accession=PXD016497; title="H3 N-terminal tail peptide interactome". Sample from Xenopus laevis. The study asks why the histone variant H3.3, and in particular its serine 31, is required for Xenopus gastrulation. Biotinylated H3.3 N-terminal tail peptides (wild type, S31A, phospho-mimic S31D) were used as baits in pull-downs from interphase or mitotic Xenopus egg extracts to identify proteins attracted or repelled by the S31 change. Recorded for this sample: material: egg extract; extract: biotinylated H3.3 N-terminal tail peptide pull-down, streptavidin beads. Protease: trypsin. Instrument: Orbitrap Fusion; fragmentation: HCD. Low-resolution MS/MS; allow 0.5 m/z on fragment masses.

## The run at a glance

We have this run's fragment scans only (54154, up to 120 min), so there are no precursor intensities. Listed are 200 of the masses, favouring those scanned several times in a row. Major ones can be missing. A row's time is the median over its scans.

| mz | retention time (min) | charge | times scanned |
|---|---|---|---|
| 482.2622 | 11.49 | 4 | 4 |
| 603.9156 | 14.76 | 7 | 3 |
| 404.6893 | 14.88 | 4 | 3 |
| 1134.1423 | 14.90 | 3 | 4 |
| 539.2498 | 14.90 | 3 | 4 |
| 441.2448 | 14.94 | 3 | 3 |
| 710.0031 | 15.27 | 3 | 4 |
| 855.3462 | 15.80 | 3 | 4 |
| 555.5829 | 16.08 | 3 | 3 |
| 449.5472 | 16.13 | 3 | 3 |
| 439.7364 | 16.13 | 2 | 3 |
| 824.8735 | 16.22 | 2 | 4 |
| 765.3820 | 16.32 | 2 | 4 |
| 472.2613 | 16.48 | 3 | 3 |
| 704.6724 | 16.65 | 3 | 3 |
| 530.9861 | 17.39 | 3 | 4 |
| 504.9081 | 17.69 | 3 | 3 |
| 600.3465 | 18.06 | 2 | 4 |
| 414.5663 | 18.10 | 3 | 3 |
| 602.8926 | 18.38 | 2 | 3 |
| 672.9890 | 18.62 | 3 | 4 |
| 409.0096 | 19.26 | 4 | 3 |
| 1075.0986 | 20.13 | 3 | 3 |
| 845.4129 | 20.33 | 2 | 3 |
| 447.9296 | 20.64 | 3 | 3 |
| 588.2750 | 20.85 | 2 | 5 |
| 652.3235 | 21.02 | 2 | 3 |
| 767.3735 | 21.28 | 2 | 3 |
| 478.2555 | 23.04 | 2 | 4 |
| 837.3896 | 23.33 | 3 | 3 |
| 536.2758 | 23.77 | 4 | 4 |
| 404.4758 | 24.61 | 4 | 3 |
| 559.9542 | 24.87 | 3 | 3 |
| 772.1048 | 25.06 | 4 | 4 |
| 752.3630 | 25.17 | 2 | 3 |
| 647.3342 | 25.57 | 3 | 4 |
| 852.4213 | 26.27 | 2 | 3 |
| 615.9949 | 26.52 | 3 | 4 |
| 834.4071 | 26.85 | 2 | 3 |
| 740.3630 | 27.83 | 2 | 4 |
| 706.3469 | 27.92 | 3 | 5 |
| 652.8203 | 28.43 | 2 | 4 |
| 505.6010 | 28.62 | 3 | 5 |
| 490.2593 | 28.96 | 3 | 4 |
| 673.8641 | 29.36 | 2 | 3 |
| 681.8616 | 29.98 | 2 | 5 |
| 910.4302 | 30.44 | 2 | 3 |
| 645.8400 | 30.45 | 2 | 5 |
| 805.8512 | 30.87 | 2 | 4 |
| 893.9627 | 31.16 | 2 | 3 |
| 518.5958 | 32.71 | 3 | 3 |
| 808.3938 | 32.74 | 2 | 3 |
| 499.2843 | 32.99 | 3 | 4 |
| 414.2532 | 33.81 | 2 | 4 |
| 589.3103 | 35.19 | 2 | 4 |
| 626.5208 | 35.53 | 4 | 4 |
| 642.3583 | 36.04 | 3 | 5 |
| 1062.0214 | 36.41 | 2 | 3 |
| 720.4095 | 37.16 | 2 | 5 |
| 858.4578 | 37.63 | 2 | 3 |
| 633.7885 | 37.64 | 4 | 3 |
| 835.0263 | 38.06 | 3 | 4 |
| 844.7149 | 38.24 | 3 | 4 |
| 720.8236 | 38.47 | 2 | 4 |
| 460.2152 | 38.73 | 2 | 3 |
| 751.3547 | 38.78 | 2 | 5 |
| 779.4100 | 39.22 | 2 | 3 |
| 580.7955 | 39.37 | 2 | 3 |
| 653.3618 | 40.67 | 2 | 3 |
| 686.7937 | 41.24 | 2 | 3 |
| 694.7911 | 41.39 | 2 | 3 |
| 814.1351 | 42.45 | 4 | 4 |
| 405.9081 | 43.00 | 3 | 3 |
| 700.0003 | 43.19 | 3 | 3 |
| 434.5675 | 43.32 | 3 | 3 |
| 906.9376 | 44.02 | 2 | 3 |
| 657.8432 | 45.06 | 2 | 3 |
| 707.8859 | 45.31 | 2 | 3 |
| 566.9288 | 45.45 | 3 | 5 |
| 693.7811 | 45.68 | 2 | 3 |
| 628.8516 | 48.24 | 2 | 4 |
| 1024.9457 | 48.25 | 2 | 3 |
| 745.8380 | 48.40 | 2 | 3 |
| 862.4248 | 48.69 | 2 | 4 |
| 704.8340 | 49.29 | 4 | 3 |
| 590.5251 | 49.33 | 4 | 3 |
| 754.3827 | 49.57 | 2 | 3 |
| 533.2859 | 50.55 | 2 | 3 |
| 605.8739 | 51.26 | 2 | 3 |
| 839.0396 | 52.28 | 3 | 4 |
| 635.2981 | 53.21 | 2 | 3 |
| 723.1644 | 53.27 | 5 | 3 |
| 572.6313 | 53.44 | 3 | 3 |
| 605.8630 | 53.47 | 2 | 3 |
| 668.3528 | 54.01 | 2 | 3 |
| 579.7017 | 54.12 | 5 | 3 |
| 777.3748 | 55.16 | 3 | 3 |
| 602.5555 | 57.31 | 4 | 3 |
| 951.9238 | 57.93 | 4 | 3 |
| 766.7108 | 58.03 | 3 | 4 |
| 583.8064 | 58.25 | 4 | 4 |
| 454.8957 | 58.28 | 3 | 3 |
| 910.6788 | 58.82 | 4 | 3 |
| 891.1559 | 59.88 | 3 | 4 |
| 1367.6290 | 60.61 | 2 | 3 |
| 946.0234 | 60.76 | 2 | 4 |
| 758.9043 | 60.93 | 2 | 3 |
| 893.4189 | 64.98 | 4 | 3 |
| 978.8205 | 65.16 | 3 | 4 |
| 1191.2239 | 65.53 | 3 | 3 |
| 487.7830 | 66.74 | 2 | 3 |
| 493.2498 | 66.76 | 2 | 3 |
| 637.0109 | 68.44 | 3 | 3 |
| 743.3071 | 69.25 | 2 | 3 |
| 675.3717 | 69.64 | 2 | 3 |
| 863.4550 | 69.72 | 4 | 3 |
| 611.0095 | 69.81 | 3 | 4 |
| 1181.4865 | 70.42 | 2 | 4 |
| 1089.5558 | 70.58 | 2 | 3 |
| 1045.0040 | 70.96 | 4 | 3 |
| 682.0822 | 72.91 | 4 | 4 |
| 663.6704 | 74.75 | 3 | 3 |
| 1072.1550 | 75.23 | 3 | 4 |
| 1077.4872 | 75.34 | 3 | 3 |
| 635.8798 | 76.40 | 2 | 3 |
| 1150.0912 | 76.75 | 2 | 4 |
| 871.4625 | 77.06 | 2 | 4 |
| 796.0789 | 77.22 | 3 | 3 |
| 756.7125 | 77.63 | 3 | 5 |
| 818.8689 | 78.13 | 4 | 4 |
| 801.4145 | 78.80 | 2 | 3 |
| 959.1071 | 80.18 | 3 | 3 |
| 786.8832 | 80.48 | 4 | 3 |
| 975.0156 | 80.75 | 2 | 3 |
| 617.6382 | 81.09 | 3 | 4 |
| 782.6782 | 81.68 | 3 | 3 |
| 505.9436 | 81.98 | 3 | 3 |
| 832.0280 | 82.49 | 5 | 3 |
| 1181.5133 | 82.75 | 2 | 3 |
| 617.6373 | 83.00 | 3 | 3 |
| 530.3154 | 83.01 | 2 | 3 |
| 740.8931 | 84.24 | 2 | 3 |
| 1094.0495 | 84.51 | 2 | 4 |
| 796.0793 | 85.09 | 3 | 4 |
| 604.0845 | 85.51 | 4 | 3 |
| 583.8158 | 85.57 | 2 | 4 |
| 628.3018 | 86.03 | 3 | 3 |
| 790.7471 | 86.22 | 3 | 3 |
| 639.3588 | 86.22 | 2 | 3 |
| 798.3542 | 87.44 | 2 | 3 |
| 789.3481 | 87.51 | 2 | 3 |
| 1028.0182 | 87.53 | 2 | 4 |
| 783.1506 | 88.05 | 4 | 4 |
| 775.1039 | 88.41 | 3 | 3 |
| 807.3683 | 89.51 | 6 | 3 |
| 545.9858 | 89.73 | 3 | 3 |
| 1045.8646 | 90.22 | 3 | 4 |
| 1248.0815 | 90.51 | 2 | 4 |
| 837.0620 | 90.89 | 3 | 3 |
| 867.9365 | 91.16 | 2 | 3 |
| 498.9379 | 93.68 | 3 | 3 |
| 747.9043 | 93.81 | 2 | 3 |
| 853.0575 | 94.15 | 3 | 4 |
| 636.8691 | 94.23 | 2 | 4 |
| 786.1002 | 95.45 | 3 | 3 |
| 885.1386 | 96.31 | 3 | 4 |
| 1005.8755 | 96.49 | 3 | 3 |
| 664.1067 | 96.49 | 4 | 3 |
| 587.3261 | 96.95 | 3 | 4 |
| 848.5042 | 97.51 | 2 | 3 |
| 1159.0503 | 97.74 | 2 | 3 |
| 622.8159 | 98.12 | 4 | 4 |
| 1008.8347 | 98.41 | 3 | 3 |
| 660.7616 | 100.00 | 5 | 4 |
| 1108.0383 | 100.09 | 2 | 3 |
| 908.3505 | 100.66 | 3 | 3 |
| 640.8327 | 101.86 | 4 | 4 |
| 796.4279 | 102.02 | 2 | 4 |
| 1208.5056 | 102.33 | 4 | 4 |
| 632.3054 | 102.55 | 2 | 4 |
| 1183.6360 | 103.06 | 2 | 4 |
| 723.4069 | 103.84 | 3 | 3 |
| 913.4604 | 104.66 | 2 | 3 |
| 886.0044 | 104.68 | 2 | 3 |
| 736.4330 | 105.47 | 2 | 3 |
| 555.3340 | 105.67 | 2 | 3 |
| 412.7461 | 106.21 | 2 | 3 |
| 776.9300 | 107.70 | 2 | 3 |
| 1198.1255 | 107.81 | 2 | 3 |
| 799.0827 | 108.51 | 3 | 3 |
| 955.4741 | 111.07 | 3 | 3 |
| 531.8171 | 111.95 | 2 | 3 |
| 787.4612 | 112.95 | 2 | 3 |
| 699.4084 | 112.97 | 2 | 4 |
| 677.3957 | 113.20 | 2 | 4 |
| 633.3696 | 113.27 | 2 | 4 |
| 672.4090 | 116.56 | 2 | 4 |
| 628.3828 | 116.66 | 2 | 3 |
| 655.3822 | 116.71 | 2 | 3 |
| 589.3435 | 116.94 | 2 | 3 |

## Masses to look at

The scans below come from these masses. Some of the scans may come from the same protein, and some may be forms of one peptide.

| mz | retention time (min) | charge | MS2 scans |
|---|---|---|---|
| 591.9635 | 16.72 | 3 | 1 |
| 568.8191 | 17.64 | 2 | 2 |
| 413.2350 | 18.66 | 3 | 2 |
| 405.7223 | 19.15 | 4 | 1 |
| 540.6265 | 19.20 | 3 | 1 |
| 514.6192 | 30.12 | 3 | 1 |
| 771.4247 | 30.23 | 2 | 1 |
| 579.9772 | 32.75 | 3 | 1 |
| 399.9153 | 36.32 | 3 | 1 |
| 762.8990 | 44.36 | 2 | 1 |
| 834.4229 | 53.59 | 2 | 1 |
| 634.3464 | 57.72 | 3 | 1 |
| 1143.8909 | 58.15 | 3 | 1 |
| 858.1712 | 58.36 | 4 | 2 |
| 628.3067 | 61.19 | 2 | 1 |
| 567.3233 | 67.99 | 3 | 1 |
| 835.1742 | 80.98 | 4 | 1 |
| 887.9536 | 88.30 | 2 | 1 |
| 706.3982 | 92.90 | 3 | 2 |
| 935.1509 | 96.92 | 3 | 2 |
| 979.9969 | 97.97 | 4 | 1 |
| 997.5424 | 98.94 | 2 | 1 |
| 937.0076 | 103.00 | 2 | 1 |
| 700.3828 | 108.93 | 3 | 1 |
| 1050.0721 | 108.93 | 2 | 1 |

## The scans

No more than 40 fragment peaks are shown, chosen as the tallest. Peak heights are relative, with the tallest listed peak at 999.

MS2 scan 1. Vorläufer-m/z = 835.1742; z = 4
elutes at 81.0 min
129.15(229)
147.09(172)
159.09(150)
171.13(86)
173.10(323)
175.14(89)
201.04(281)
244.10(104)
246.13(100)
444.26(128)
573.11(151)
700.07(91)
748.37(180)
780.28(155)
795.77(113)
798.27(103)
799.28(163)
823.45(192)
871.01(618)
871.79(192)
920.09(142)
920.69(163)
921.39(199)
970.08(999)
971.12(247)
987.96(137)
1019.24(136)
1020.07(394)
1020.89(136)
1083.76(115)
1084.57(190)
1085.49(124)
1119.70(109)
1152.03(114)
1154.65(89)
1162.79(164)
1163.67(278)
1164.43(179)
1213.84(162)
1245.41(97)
Matched peaks:
y1+	147.09
y2+	246.13
y4+	444.26
y5+	573.11
y15++	871.01
y16++	920.69
y17++	970.08
y20++	1119.70
y22++	1213.84
b2+	201.04
b7+	799.28
y1-H2O+	129.15
a2+	173.10
Candidates: {"TVNELQNLTSAEVVVPRDQTPDENDEVVVK": "99%"}

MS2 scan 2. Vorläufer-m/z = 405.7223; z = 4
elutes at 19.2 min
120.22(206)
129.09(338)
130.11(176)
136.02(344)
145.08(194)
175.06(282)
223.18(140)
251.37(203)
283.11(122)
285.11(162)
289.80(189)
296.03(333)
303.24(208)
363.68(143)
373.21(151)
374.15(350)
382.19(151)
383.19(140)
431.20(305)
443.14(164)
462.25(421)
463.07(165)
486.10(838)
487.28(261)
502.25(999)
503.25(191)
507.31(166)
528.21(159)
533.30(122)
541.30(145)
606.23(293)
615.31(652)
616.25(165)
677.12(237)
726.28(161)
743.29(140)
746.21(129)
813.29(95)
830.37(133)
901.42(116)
Matched peaks:
y2+	303.24
y3+	431.20
y4+	502.25
y5+	615.31
y6+	743.29
y7+	830.37
y8+	901.42
y10++	606.23
y1-H2O+	129.09
y2-H2O+	285.11
y6-NH3+	726.28
a5+	528.21
immonium F	120.22
immonium Y	136.02
y5+ iso1	616.25
Candidates: {"ITGHFYASQLAQRK": "99%"}

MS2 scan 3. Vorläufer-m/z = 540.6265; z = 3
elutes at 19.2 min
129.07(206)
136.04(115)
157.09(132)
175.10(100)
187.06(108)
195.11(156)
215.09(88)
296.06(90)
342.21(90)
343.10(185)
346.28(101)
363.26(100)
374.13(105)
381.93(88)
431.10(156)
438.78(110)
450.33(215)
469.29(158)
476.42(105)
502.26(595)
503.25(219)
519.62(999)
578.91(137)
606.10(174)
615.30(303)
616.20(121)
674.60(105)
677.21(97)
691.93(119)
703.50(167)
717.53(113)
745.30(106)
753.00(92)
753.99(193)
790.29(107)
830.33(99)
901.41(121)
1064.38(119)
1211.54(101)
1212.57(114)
Same neutral mass as scan 2, at another charge and at about the same time. Shared peaks include that scan's y3+, y4+, y5+, y7+, y8+ and y10++.
Matched peaks:
y3+	431.10
y4+	502.26
y5+	615.30
y7+	830.33
y8+	901.41
y9+	1064.38
y10+	1211.54
y10++	606.10
y11++	674.60
y11+++	450.33
y12++	703.50
y12+++	469.29
y13++	753.99
b2+	215.09
b7+	790.29
y1-H2O+	129.07
a2+	187.06
y13-NH3++ or y13-H2O++	745.30
immonium Y	136.04
y5+ iso1	616.20
Candidates: {"ITGHFYASQLAQRK": "99%"}

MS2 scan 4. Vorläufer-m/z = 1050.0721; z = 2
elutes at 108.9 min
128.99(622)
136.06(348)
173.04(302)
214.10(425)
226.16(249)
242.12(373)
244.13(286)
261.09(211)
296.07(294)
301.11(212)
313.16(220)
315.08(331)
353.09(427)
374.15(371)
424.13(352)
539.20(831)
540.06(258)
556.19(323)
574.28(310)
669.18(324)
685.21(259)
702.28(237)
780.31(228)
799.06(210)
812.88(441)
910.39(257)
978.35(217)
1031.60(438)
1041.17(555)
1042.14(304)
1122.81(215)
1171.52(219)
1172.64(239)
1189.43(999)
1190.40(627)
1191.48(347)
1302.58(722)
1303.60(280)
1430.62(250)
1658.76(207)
Matched peaks:
y2+	261.09
y3+	374.15
y5+	574.28
y6+	702.28
y9+	1031.60
y11+	1189.43
y12+	1302.58
y13+	1430.62
y15+	1658.76
b2+	242.12
b3+	313.16
b6+	556.19
b7+	669.18
b9+	910.39
y1-H2O+	128.99
y2-NH3+	244.13
y6-NH3+	685.21
y11-H2O+	1171.52
y11-NH3+	1172.64
b3-NH3+	296.07
b4-NH3+	353.09
b5-NH3+	424.13
b6-NH3+	539.20
b8-NH3+	780.31
a2+	214.10
precursor-H2O++	1041.17
b6-NH3+ iso1	540.06
y11+ iso1	1190.40
y12+ iso1	1303.60
Candidates: {"QLAGADLQISASELQSILNK": "99%"}

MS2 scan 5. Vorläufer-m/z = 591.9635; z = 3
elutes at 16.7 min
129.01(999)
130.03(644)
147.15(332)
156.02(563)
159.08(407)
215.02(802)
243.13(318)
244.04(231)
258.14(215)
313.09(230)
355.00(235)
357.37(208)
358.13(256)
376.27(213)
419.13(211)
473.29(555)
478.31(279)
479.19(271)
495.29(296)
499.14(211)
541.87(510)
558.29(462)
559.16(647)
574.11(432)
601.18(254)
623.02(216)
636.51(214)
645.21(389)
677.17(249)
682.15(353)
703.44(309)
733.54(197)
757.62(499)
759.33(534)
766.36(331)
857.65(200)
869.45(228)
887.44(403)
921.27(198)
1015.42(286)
Matched peaks:
y1+	147.15
y3+	376.27
y4+	473.29
y8+	887.44
y10++	601.18
y13++	766.36
b2+	243.13
b8+	1015.42
y1-H2O+	129.01
y2-NH3+	258.14
y3-H2O+	358.13
a2+	215.02
b8-H2O++ or y9-H2O++	499.14
y11++ or y6+	645.21
b6+ or y7+	759.33
y8-H2O+ or b7-H2O+	869.45
immonium W	159.08
Candidates: {"LEENSWQQNTAPTKK": "99%"}

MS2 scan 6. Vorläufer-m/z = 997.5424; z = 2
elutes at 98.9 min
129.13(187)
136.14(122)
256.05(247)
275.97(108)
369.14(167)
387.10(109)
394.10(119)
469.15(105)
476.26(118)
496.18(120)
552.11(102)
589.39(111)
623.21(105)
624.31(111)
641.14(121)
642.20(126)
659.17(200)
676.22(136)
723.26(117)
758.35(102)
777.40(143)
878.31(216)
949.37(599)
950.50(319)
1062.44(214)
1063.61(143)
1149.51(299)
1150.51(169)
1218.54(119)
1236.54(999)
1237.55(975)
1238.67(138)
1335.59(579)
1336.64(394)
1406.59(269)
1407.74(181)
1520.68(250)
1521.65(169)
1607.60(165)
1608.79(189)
Matched peaks:
y2+	275.97
y4+	476.26
y5+	589.39
y6+	676.22
y7+	777.40
y8+	878.31
y9+	949.37
y10+	1062.44
y11+	1149.51
y12+	1236.54
y13+	1335.59
y14+	1406.59
y15+	1520.68
y16+	1607.60
b4+	387.10
b7+	659.17
b8+	758.35
y12-H2O+	1218.54
b3-H2O+	256.05
b4-H2O+	369.14
b7-H2O+	641.14
b7-NH3+	642.20
y9+ iso1	950.50
y10+ iso1	1063.61
y11+ iso1	1150.51
y12+ iso1	1237.55
y13+ iso1	1336.64
y14+ iso1	1407.74
y15+ iso1	1521.65
y16+ iso1	1608.79
Candidates: {"ATTLSNAVSSLATTSLSLTR": "99%"}

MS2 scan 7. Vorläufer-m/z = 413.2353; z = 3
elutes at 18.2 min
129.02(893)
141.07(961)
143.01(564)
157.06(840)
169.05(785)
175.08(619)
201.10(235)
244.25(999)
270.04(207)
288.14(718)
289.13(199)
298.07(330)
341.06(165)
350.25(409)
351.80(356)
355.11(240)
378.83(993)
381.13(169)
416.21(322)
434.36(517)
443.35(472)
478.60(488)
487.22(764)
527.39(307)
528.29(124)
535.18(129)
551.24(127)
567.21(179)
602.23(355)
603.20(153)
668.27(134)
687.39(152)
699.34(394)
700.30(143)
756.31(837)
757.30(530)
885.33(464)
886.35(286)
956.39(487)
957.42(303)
Matched peaks:
y1+	175.08
y2+	288.14
y3+	416.21
y4+	487.22
y4++	244.25
y5+	602.23
y6+	699.34
y6++	350.25
y7+	756.31
y7++	378.83
y8+	885.33
y8++	443.35
y9+	956.39
y9++	478.60
y10++	527.39
y10+++	351.80
y6-H2O++	341.06
a2+ or y1-H2O+	157.06
b6++ or y2-H2O+	270.04
y5+ iso1	603.20
y6+ iso1	700.30
y7+ iso1	757.30
y8+ iso1	886.35
y9+ iso1	957.42
Candidates: {"IAPAEGPDAKLR": "99%"}

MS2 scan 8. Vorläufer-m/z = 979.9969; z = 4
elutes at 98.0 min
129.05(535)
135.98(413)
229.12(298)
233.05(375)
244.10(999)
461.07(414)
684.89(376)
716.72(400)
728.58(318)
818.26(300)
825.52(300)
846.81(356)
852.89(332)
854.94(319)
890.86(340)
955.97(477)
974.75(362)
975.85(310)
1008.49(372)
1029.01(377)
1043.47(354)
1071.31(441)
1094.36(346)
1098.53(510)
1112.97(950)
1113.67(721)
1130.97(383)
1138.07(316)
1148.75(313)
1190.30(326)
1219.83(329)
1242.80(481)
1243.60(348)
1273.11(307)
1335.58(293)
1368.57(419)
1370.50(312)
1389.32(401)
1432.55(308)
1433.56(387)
Matched peaks:
y2+	244.10
y7+	818.26
y12+	1335.58
y13+	1432.55
b9+	1008.49
b19++	1112.97
y1-H2O+	129.05
immonium Y	135.98
Candidates: {"VDVNGEKEHPLFTFLKEQLPYPSDDSISLMQDPK": "45%", "VDVNGEKEHPLFTFLKQQLPYPSDDSLSLMQDPK selected as M+1": "15%"}

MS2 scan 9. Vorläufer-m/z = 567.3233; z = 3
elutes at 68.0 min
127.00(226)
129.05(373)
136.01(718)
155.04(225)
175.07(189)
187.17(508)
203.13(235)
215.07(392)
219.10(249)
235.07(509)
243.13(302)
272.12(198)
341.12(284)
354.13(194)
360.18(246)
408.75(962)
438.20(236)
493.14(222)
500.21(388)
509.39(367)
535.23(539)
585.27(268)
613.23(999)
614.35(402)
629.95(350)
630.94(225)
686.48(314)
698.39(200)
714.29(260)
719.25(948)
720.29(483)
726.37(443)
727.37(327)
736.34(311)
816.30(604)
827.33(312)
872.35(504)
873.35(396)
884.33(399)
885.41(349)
Matched peaks:
y4+	493.14
y6+	719.25
y6++	360.18
y7+	816.30
y7++	408.75
b4+	500.21
b5+	613.23
b6+	726.37
b7+	827.33
a5+	585.27
a6+	698.39
b5+ iso1	614.35
y6+ iso1	720.29
Candidates: {"LRMVIITGPPEAQFK": "99%"}

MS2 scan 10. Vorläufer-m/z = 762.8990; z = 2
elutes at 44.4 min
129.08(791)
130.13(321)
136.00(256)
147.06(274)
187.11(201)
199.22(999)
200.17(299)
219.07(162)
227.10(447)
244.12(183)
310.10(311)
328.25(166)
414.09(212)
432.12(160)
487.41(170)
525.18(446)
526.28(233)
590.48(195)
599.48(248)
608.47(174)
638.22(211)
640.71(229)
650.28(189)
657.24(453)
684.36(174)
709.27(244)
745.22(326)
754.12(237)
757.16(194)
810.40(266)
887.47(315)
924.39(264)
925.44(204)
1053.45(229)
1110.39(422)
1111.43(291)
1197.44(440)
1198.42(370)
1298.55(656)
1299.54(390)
Matched peaks:
y1+	147.06
y2+	310.10
y4+	525.18
y5+	638.22
y6+	709.27
y7+	810.40
y8+	924.39
y9+	1053.45
y10+	1110.39
y11+	1197.44
y11++	599.48
y12+	1298.55
y12++	650.28
b2+	227.10
b3+	328.25
b9+	887.47
y1-H2O+	129.08
y12-H2O++	640.71
a2+	199.22
precursor-H2O++	754.12
immonium Y	136.00
y10+ iso1	1111.43
y11+ iso1	1198.42
y12+ iso1	1299.54
Candidates: {"LLTSGENTALSQYK": "99%"}

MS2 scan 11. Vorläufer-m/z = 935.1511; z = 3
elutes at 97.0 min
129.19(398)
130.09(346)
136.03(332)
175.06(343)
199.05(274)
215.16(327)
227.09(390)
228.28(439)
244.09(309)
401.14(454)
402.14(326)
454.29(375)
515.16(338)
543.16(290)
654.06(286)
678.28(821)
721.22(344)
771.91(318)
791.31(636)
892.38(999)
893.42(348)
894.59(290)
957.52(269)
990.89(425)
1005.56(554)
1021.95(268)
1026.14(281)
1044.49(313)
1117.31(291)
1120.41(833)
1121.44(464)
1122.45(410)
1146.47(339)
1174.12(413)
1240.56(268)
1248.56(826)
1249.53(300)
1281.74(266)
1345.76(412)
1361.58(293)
Matched peaks:
y1+	175.06
y3+	401.14
y4+	515.16
y5+	678.28
y6+	791.31
y7+	892.38
y8+	1005.56
y9+	1120.41
y10+	1248.56
y11+	1361.58
y23++	1345.76
b9+	1044.49
b11-H2O+	1240.56
a2+	215.16
immonium Y	136.03
y7+ iso1	893.42
y9+ iso1	1121.44
y10+ iso1	1249.53
Candidates: {"IEQDTDTKITISPLQDLTLYNPER": "99%"}

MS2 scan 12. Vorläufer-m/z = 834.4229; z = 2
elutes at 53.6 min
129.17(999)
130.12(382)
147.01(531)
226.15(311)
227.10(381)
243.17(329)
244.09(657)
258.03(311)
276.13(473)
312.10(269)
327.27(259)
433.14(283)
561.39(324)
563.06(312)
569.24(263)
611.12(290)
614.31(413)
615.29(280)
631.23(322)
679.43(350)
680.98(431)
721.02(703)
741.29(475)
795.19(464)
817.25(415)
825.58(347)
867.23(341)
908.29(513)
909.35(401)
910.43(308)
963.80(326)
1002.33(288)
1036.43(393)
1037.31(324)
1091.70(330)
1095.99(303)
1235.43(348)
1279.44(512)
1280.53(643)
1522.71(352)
Matched peaks:
y1+	147.01
y10+	1235.43
b3+	433.14
b6+	795.19
b7+	908.29
b8+	1036.43
b10+	1279.44
a2+ or y2+	276.13
precursor-H2O++	825.58
b8+ iso1	1037.31
Candidates: {"RFETFNIQQDIEK": "99%"}

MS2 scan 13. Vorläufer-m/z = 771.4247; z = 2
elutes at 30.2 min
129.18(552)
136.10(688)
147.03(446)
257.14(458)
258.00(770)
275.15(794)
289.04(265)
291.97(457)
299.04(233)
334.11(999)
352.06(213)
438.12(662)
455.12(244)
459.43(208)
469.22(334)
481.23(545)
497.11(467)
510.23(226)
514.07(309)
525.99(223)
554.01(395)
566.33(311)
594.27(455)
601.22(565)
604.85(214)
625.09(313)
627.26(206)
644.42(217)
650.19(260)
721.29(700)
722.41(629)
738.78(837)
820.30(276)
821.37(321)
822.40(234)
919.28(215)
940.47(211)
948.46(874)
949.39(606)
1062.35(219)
Matched peaks:
y7+	721.29
y8+	820.30
y9+	948.46
y12++	650.19
b4+	481.23
b5+	594.27
b7+	821.37
y7-H2O++	352.06
immonium Y	136.10
y9+ iso1	949.39
Candidates: {"LETHIKVPSYAAGR": "90%"}

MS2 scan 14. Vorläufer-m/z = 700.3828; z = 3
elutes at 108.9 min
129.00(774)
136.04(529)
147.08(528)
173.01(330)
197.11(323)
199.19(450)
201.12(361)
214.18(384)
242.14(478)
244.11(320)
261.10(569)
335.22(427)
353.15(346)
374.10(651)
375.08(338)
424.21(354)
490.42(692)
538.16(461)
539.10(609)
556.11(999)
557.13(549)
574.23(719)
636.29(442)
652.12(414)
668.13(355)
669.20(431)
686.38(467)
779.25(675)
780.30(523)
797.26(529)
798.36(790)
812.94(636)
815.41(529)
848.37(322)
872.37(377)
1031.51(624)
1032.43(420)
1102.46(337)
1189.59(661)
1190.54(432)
Same neutral mass as scan 4, at another charge and at about the same time. Recurring here: scan 4's b2+, b6+, b7+, y2+, y3+, y5+, y9+ and y11+.
Matched peaks:
y1+	147.08
y2+	261.10
y3+	374.10
y5+	574.23
y7+	815.41
y9+	1031.51
y10+	1102.46
y11+	1189.59
y12++	652.12
b2+	242.14
b6+	556.11
b7+	669.20
b8+	797.26
y1-H2O+	129.00
b6-H2O+	538.16
b10-H2O++	490.42
y9+ iso1	1032.43
y11+ iso1	1190.54
Candidates: {"QLAGADLQISASELQSILNK": "99%"}

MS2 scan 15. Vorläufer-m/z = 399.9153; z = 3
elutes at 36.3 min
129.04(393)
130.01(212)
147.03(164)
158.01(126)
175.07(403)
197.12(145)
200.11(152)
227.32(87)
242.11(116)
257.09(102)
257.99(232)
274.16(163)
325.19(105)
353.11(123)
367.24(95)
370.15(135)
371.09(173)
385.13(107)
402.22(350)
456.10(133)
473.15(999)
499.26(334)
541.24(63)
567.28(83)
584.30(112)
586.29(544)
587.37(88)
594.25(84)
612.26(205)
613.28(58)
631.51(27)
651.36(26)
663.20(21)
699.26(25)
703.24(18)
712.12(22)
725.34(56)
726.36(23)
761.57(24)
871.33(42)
Matched peaks:
y1+	175.07
y2+	274.16
y3+	402.22
y4+	473.15
y5+	586.29
y6+	699.26
b2+	242.11
b3+	370.15
b4+	499.26
b5+	612.26
b6+	725.34
y1-NH3+	158.01
y2-NH3+	257.09
y3-NH3+	385.13
y4-NH3+	456.10
b3-NH3+	353.11
b5-H2O+	594.25
y5+ iso1	587.37
b5+ iso1	613.28
b6+ iso1	726.36
Candidates: {"KIQEILAQVR": "99%"}

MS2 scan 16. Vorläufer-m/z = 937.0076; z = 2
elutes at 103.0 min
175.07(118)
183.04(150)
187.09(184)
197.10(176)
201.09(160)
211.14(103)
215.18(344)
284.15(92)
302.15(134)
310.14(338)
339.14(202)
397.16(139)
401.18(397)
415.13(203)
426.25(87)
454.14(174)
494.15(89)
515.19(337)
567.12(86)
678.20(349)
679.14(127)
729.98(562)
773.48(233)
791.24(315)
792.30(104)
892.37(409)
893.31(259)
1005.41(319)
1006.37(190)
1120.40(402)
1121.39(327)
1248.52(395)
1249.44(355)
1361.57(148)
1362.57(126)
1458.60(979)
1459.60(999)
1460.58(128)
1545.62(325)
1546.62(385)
Compared with scan 11, this peptide measures about 930.43 Da lighter. Recurring here: that scan's y4+, y5+, y6+, y7+, y8+, y9+, y10+ and y11+.
Matched peaks:
y1+	175.07
y3+	401.18
y4+	515.19
y5+	678.20
y6+	791.24
y7+	892.37
y8+	1005.41
y9+	1120.40
y10+	1248.52
y11+	1361.57
y12+	1458.60
y12++	729.98
y13+	1545.62
y13++	773.48
b2+	215.18
b4+	415.13
b2-H2O+	197.10
b3-H2O+	310.14
b4-H2O+	397.16
b5-H2O+	494.15
a2+	187.09
y5+ iso1	679.14
y6+ iso1	792.30
y7+ iso1	893.31
y8+ iso1	1006.37
y9+ iso1	1121.39
y10+ iso1	1249.44
y11+ iso1	1362.57
y12+ iso1	1459.60
y13+ iso1	1546.62
Candidates: {"ITISPLQDLTLYNPER": "99%"}

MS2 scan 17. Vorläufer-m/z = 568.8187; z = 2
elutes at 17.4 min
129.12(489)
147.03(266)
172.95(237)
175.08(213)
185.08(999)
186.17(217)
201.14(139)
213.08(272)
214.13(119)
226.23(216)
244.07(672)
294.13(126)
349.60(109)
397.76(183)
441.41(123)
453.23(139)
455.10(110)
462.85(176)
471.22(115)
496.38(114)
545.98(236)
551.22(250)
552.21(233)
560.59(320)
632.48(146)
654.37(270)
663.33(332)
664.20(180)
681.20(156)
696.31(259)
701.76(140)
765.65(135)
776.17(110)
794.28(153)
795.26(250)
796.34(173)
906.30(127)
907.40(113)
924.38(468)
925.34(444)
Matched peaks:
y1+	147.03
y2+	244.07
y6+	696.31
y7+	795.26
y8+	924.38
y8++	462.85
b2+	213.08
b7+	794.28
b7++	397.76
y1-H2O+	129.12
a2+	185.08
precursor-NH3++	560.59
Candidates: {"VIEVEHSVPK": "99%"}

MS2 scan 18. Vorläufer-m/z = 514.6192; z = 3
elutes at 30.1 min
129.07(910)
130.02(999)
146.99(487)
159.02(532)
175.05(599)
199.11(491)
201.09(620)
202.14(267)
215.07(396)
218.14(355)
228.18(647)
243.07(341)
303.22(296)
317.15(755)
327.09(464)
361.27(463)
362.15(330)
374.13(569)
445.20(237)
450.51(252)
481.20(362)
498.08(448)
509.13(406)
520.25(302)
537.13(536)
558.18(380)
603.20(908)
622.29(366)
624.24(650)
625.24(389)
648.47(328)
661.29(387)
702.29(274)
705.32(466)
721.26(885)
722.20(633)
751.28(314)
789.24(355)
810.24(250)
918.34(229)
Matched peaks:
y1+	175.05
y3+	303.22
y4+	374.13
y5+	537.13
y6+	624.24
y7+	721.26
y7++	361.27
b2+	243.07
b4+	481.20
b8+	918.34
a2+	215.07
b13-H2O+++ or b8-H2O++	450.51
Candidates: {"LETHIKVPSYAAGR": "99%"}

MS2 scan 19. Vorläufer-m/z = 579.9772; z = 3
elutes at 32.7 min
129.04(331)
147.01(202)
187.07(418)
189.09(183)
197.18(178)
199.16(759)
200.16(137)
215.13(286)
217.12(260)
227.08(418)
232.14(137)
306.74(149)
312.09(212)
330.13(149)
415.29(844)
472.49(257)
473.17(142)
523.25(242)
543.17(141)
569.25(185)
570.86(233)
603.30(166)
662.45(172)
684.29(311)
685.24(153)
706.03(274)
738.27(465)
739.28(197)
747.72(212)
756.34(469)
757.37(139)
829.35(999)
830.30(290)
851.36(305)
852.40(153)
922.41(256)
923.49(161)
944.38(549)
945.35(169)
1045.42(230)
Against scan 10, the neutral mass is about 213.13 Da heavier. Recurring here: scan 10's b2+. Shifted by that mass, divided by the ion's charge: that scan's y2+ to 523.25 (y4+ here), y4+ to 738.27 (y6+ here), y5+ to 851.36 (y7+ here), y6+ to 922.41 (y8+ here), y11++ to 706.03 (y13++ here).
Matched peaks:
y2+	232.14
y4+	523.25
y6+	738.27
y7+	851.36
y8+	922.41
y10++	569.25
y12++	662.45
y13++	706.03
y14++	756.34
b2+	227.08
b4+	415.29
y2-NH3+	215.13
a2+	199.16
y6+ iso1	739.28
y7+ iso1	852.40
y8+ iso1	923.49
Candidates: {"LLTSGENTALSQYKGR": "99%"}

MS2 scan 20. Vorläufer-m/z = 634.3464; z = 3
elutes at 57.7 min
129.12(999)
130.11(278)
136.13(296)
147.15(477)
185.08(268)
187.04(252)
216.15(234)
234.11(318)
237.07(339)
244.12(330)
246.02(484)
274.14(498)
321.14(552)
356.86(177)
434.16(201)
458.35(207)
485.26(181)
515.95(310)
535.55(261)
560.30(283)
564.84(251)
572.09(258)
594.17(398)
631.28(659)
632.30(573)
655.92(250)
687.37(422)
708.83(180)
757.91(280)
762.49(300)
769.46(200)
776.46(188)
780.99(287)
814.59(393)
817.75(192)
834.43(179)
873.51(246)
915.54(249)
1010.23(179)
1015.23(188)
Matched peaks:
y1+	147.15
y5+	560.30
y6+	631.28
y9+	915.54
y9++	458.35
y11++	572.09
y14++	757.91
y15++	814.59
b2+	274.14
b7+	873.51
y1-H2O+	129.12
a2+	246.02
Candidates: {"SWINEKDINAVAGSLRK": "90%"}

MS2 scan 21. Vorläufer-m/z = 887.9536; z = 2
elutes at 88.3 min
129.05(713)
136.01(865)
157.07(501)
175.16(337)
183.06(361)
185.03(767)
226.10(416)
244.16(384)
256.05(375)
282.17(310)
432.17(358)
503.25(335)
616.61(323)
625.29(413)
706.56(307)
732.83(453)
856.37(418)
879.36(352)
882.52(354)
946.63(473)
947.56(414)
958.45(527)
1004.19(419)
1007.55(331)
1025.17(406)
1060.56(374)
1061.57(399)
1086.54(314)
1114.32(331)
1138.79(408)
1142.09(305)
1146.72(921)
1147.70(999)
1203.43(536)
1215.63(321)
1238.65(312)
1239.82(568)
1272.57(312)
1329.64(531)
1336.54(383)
Matched peaks:
y1+	175.16
y8+	1007.55
y13++	732.83
y1-H2O+	157.07
Candidates: {"YFTDAGLKELAEYVR": "99%"}

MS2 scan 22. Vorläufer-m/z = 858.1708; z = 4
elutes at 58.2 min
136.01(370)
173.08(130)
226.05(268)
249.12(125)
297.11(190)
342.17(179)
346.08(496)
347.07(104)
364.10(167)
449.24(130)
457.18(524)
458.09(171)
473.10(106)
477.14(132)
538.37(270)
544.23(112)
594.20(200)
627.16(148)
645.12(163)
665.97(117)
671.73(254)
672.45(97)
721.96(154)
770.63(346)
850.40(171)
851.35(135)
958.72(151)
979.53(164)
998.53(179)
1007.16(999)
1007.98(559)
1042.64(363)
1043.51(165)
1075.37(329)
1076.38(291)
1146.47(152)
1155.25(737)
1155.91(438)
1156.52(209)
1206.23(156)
Matched peaks:
y4+	457.18
y5+	594.20
y7+	850.40
y9+	1075.37
y9++	538.37
y16++	958.72
y17++	1007.16
y17+++	671.73
y18++	1042.64
y20++	1155.25
y20+++	770.63
b3+	364.10
b4+	477.14
y3-H2O+	342.17
b3-H2O+	346.08
a2+	173.08
a4+	449.24
y20-NH3++ or y20-H2O++	1146.47
immonium Y	136.01
y4+ iso1	458.09
Candidates: {"VTYIPDEMATPQAPSQQLQQQPQQQHPQGR": "90%"}

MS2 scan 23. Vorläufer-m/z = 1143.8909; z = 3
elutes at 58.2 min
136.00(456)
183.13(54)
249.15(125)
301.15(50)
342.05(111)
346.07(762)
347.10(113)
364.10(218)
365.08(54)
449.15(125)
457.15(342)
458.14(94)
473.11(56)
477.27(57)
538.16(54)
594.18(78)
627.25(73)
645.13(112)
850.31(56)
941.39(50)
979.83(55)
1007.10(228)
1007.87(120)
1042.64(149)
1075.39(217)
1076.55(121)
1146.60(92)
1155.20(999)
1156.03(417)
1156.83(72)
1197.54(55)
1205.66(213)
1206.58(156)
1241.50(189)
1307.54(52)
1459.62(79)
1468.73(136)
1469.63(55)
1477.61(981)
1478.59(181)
The same neutral mass as scan 22, at another charge and at about the same time. Recurring here: scan 22's y4+, y5+, y7+, y9+, y9++, y17++, y18++ and y20++.
Matched peaks:
y4+	457.15
y5+	594.18
y7+	850.31
y9+	1075.39
y9++	538.16
y12+	1459.62
y17++	1007.10
y18++	1042.64
y20++	1155.20
y21++	1205.66
y22++	1241.50
y26++	1477.61
b3+	364.10
b4+	477.27
y3-H2O+	342.05
b2-H2O+	183.13
b3-H2O+	346.07
a4+	449.15
immonium Y	136.00
b3+ iso1	365.08
y4+ iso1	458.14
y9+ iso1	1076.55
Candidates: {"VTYIPDEMATPQAPSQQLQQQPQQQHPQGR": "90%"}

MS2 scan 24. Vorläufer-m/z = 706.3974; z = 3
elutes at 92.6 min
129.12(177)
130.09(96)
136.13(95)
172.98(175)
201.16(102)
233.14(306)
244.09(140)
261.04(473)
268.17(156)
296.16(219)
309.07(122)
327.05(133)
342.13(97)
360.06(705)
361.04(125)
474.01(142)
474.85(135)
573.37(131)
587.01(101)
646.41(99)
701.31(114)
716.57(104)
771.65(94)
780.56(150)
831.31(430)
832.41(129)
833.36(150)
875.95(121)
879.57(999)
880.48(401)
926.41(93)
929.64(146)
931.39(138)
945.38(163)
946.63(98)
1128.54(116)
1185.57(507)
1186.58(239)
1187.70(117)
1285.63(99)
Matched peaks:
y8+	831.31
y11+	1128.54
y12+	1185.57
y14++	716.57
y15++	780.56
y17++	879.57
b2+	261.04
b3+	360.06
b7+	833.36
y9-H2O+	926.41
b3-H2O+	342.13
a2+	233.14
b3+ iso1	361.04
y8+ iso1	832.41
y12+ iso1	1186.58
Candidates: {"M(ox)LVPTQFVGAIIGKEGATIR": "90%"}

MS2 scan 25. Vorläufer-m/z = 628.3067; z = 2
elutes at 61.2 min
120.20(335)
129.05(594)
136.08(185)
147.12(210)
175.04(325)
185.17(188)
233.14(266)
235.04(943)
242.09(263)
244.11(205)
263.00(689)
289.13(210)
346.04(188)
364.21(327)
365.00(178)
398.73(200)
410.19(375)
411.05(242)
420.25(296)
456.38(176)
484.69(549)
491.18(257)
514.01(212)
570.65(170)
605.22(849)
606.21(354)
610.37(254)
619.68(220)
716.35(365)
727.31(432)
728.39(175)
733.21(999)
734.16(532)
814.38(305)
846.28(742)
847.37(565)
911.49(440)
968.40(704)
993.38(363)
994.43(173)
Matched peaks:
y1+	175.04
y4+	420.25
y5+	491.18
y6+	605.22
y7+	733.21
y8+	846.28
y9+	993.38
y10++	570.65
b2+	263.00
b3+	410.19
a2+	235.04
immonium F	120.20
y6+ iso1	606.21
y7+ iso1	734.16
y9+ iso1	994.43
Candidates: {"DFFLQNASSAR": "99%"}

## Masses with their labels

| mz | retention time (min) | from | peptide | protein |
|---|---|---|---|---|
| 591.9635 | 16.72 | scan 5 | LEENSWQQNTAPTKK | dlgap5.S |
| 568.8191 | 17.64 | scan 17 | VIEVEHSVPK | igf2bp3-a (or a close relative) |
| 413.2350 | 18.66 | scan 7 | IAPAEGPDAKLR | igf2bp3-a (or a close relative) |
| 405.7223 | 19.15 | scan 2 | ITGHFYASQLAQRK | igf2bp3-a (or a close relative) |
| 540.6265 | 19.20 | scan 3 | ITGHFYASQLAQRK | igf2bp3-a (or a close relative) |
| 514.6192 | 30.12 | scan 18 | LETHIKVPSYAAGR | igf2bp3-a |
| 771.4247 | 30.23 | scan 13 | LETHIKVPSYAAGR | igf2bp3-a |
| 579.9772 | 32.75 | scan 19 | LLTSGENTALSQYKGR | gpx1.L |
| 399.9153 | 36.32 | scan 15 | KIQEILAQVR | igf2bp3-a (or a close relative) |
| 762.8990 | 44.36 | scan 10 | LLTSGENTALSQYK | gpx1.L |
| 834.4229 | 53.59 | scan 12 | RFETFNIQQDIEK | gpx1.L |
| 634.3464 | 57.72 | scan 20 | SWINEKDINAVAGSLRK | bzw1 |
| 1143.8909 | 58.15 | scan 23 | VTYIPDEMATPQAPSQQLQQQPQQQHPQGR | igf2bp3-a |
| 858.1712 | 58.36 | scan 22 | VTYIPDEMATPQAPSQQLQQQPQQQHPQGR | igf2bp3-a |
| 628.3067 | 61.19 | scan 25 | DFFLQNASSAR | Calpain-1 catalytic subunit (Q6AX93) |
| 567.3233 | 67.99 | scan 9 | LRMVIITGPPEAQFK | igf2bp3-a (or a close relative) |
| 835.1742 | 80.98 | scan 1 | TVNELQNLTSAEVVVPRDQTPDENDEVVVK | igf2bp3-a |
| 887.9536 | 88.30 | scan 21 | YFTDAGLKELAEYVR | a variant or close relative of bzw1 |
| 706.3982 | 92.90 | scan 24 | M(ox)LVPTQFVGAIIGKEGATIR | igf2bp3-a (or a close relative) |
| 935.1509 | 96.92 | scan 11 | IEQDTDTKITISPLQDLTLYNPER | igf2bp3-a (or a close relative) |
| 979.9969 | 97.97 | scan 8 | VDVNGEKEHPLFTFLKEQLPYPSDDSISLMQDPK (only a guess) | - |
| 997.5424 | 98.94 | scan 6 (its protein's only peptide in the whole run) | ATTLSNAVSSLATTSLSLTR | picalm.L (rests on one peptide) |
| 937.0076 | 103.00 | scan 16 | ITISPLQDLTLYNPER | igf2bp3-a (or a close relative) |
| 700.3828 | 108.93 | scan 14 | QLAGADLQISASELQSILNK | Calpain-1 catalytic subunit (Q6AX93) |
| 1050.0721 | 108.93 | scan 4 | QLAGADLQISASELQSILNK | Calpain-1 catalytic subunit (Q6AX93) |

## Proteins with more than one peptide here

- Scans 1, 2, 3, 7, 9, 11, 13, 15, 16, 17, 18, 22, 23 and 24: 11 peptides of Insulin-like growth factor 2 mRNA-binding protein 3-A (igf2bp3-a, O73932). These scans cover residues 67-76, 151-180, 210-229, 312-335, 454-478, 501-514 and 522-574 of its 594 residues. 8 of the peptides could also come from a close relative.
- Scans 4, 14 and 25: 2 peptides of Calpain-1 catalytic subunit (MGC81785, Q6AX93). These scans cover residues 462-472 and 552-571 of its 713 residues.
- Scans 10, 12 and 19: 3 peptides of Glutathione peroxidase (gpx1.L, A0A8J0Q3V1). These scans cover residues 27-42 and 186-198 of its 205 residues.
- Scans 20 and 21: 2 peptides of eIF5-mimic protein 2 (bzw1, Q8AVM7) or of its close relatives.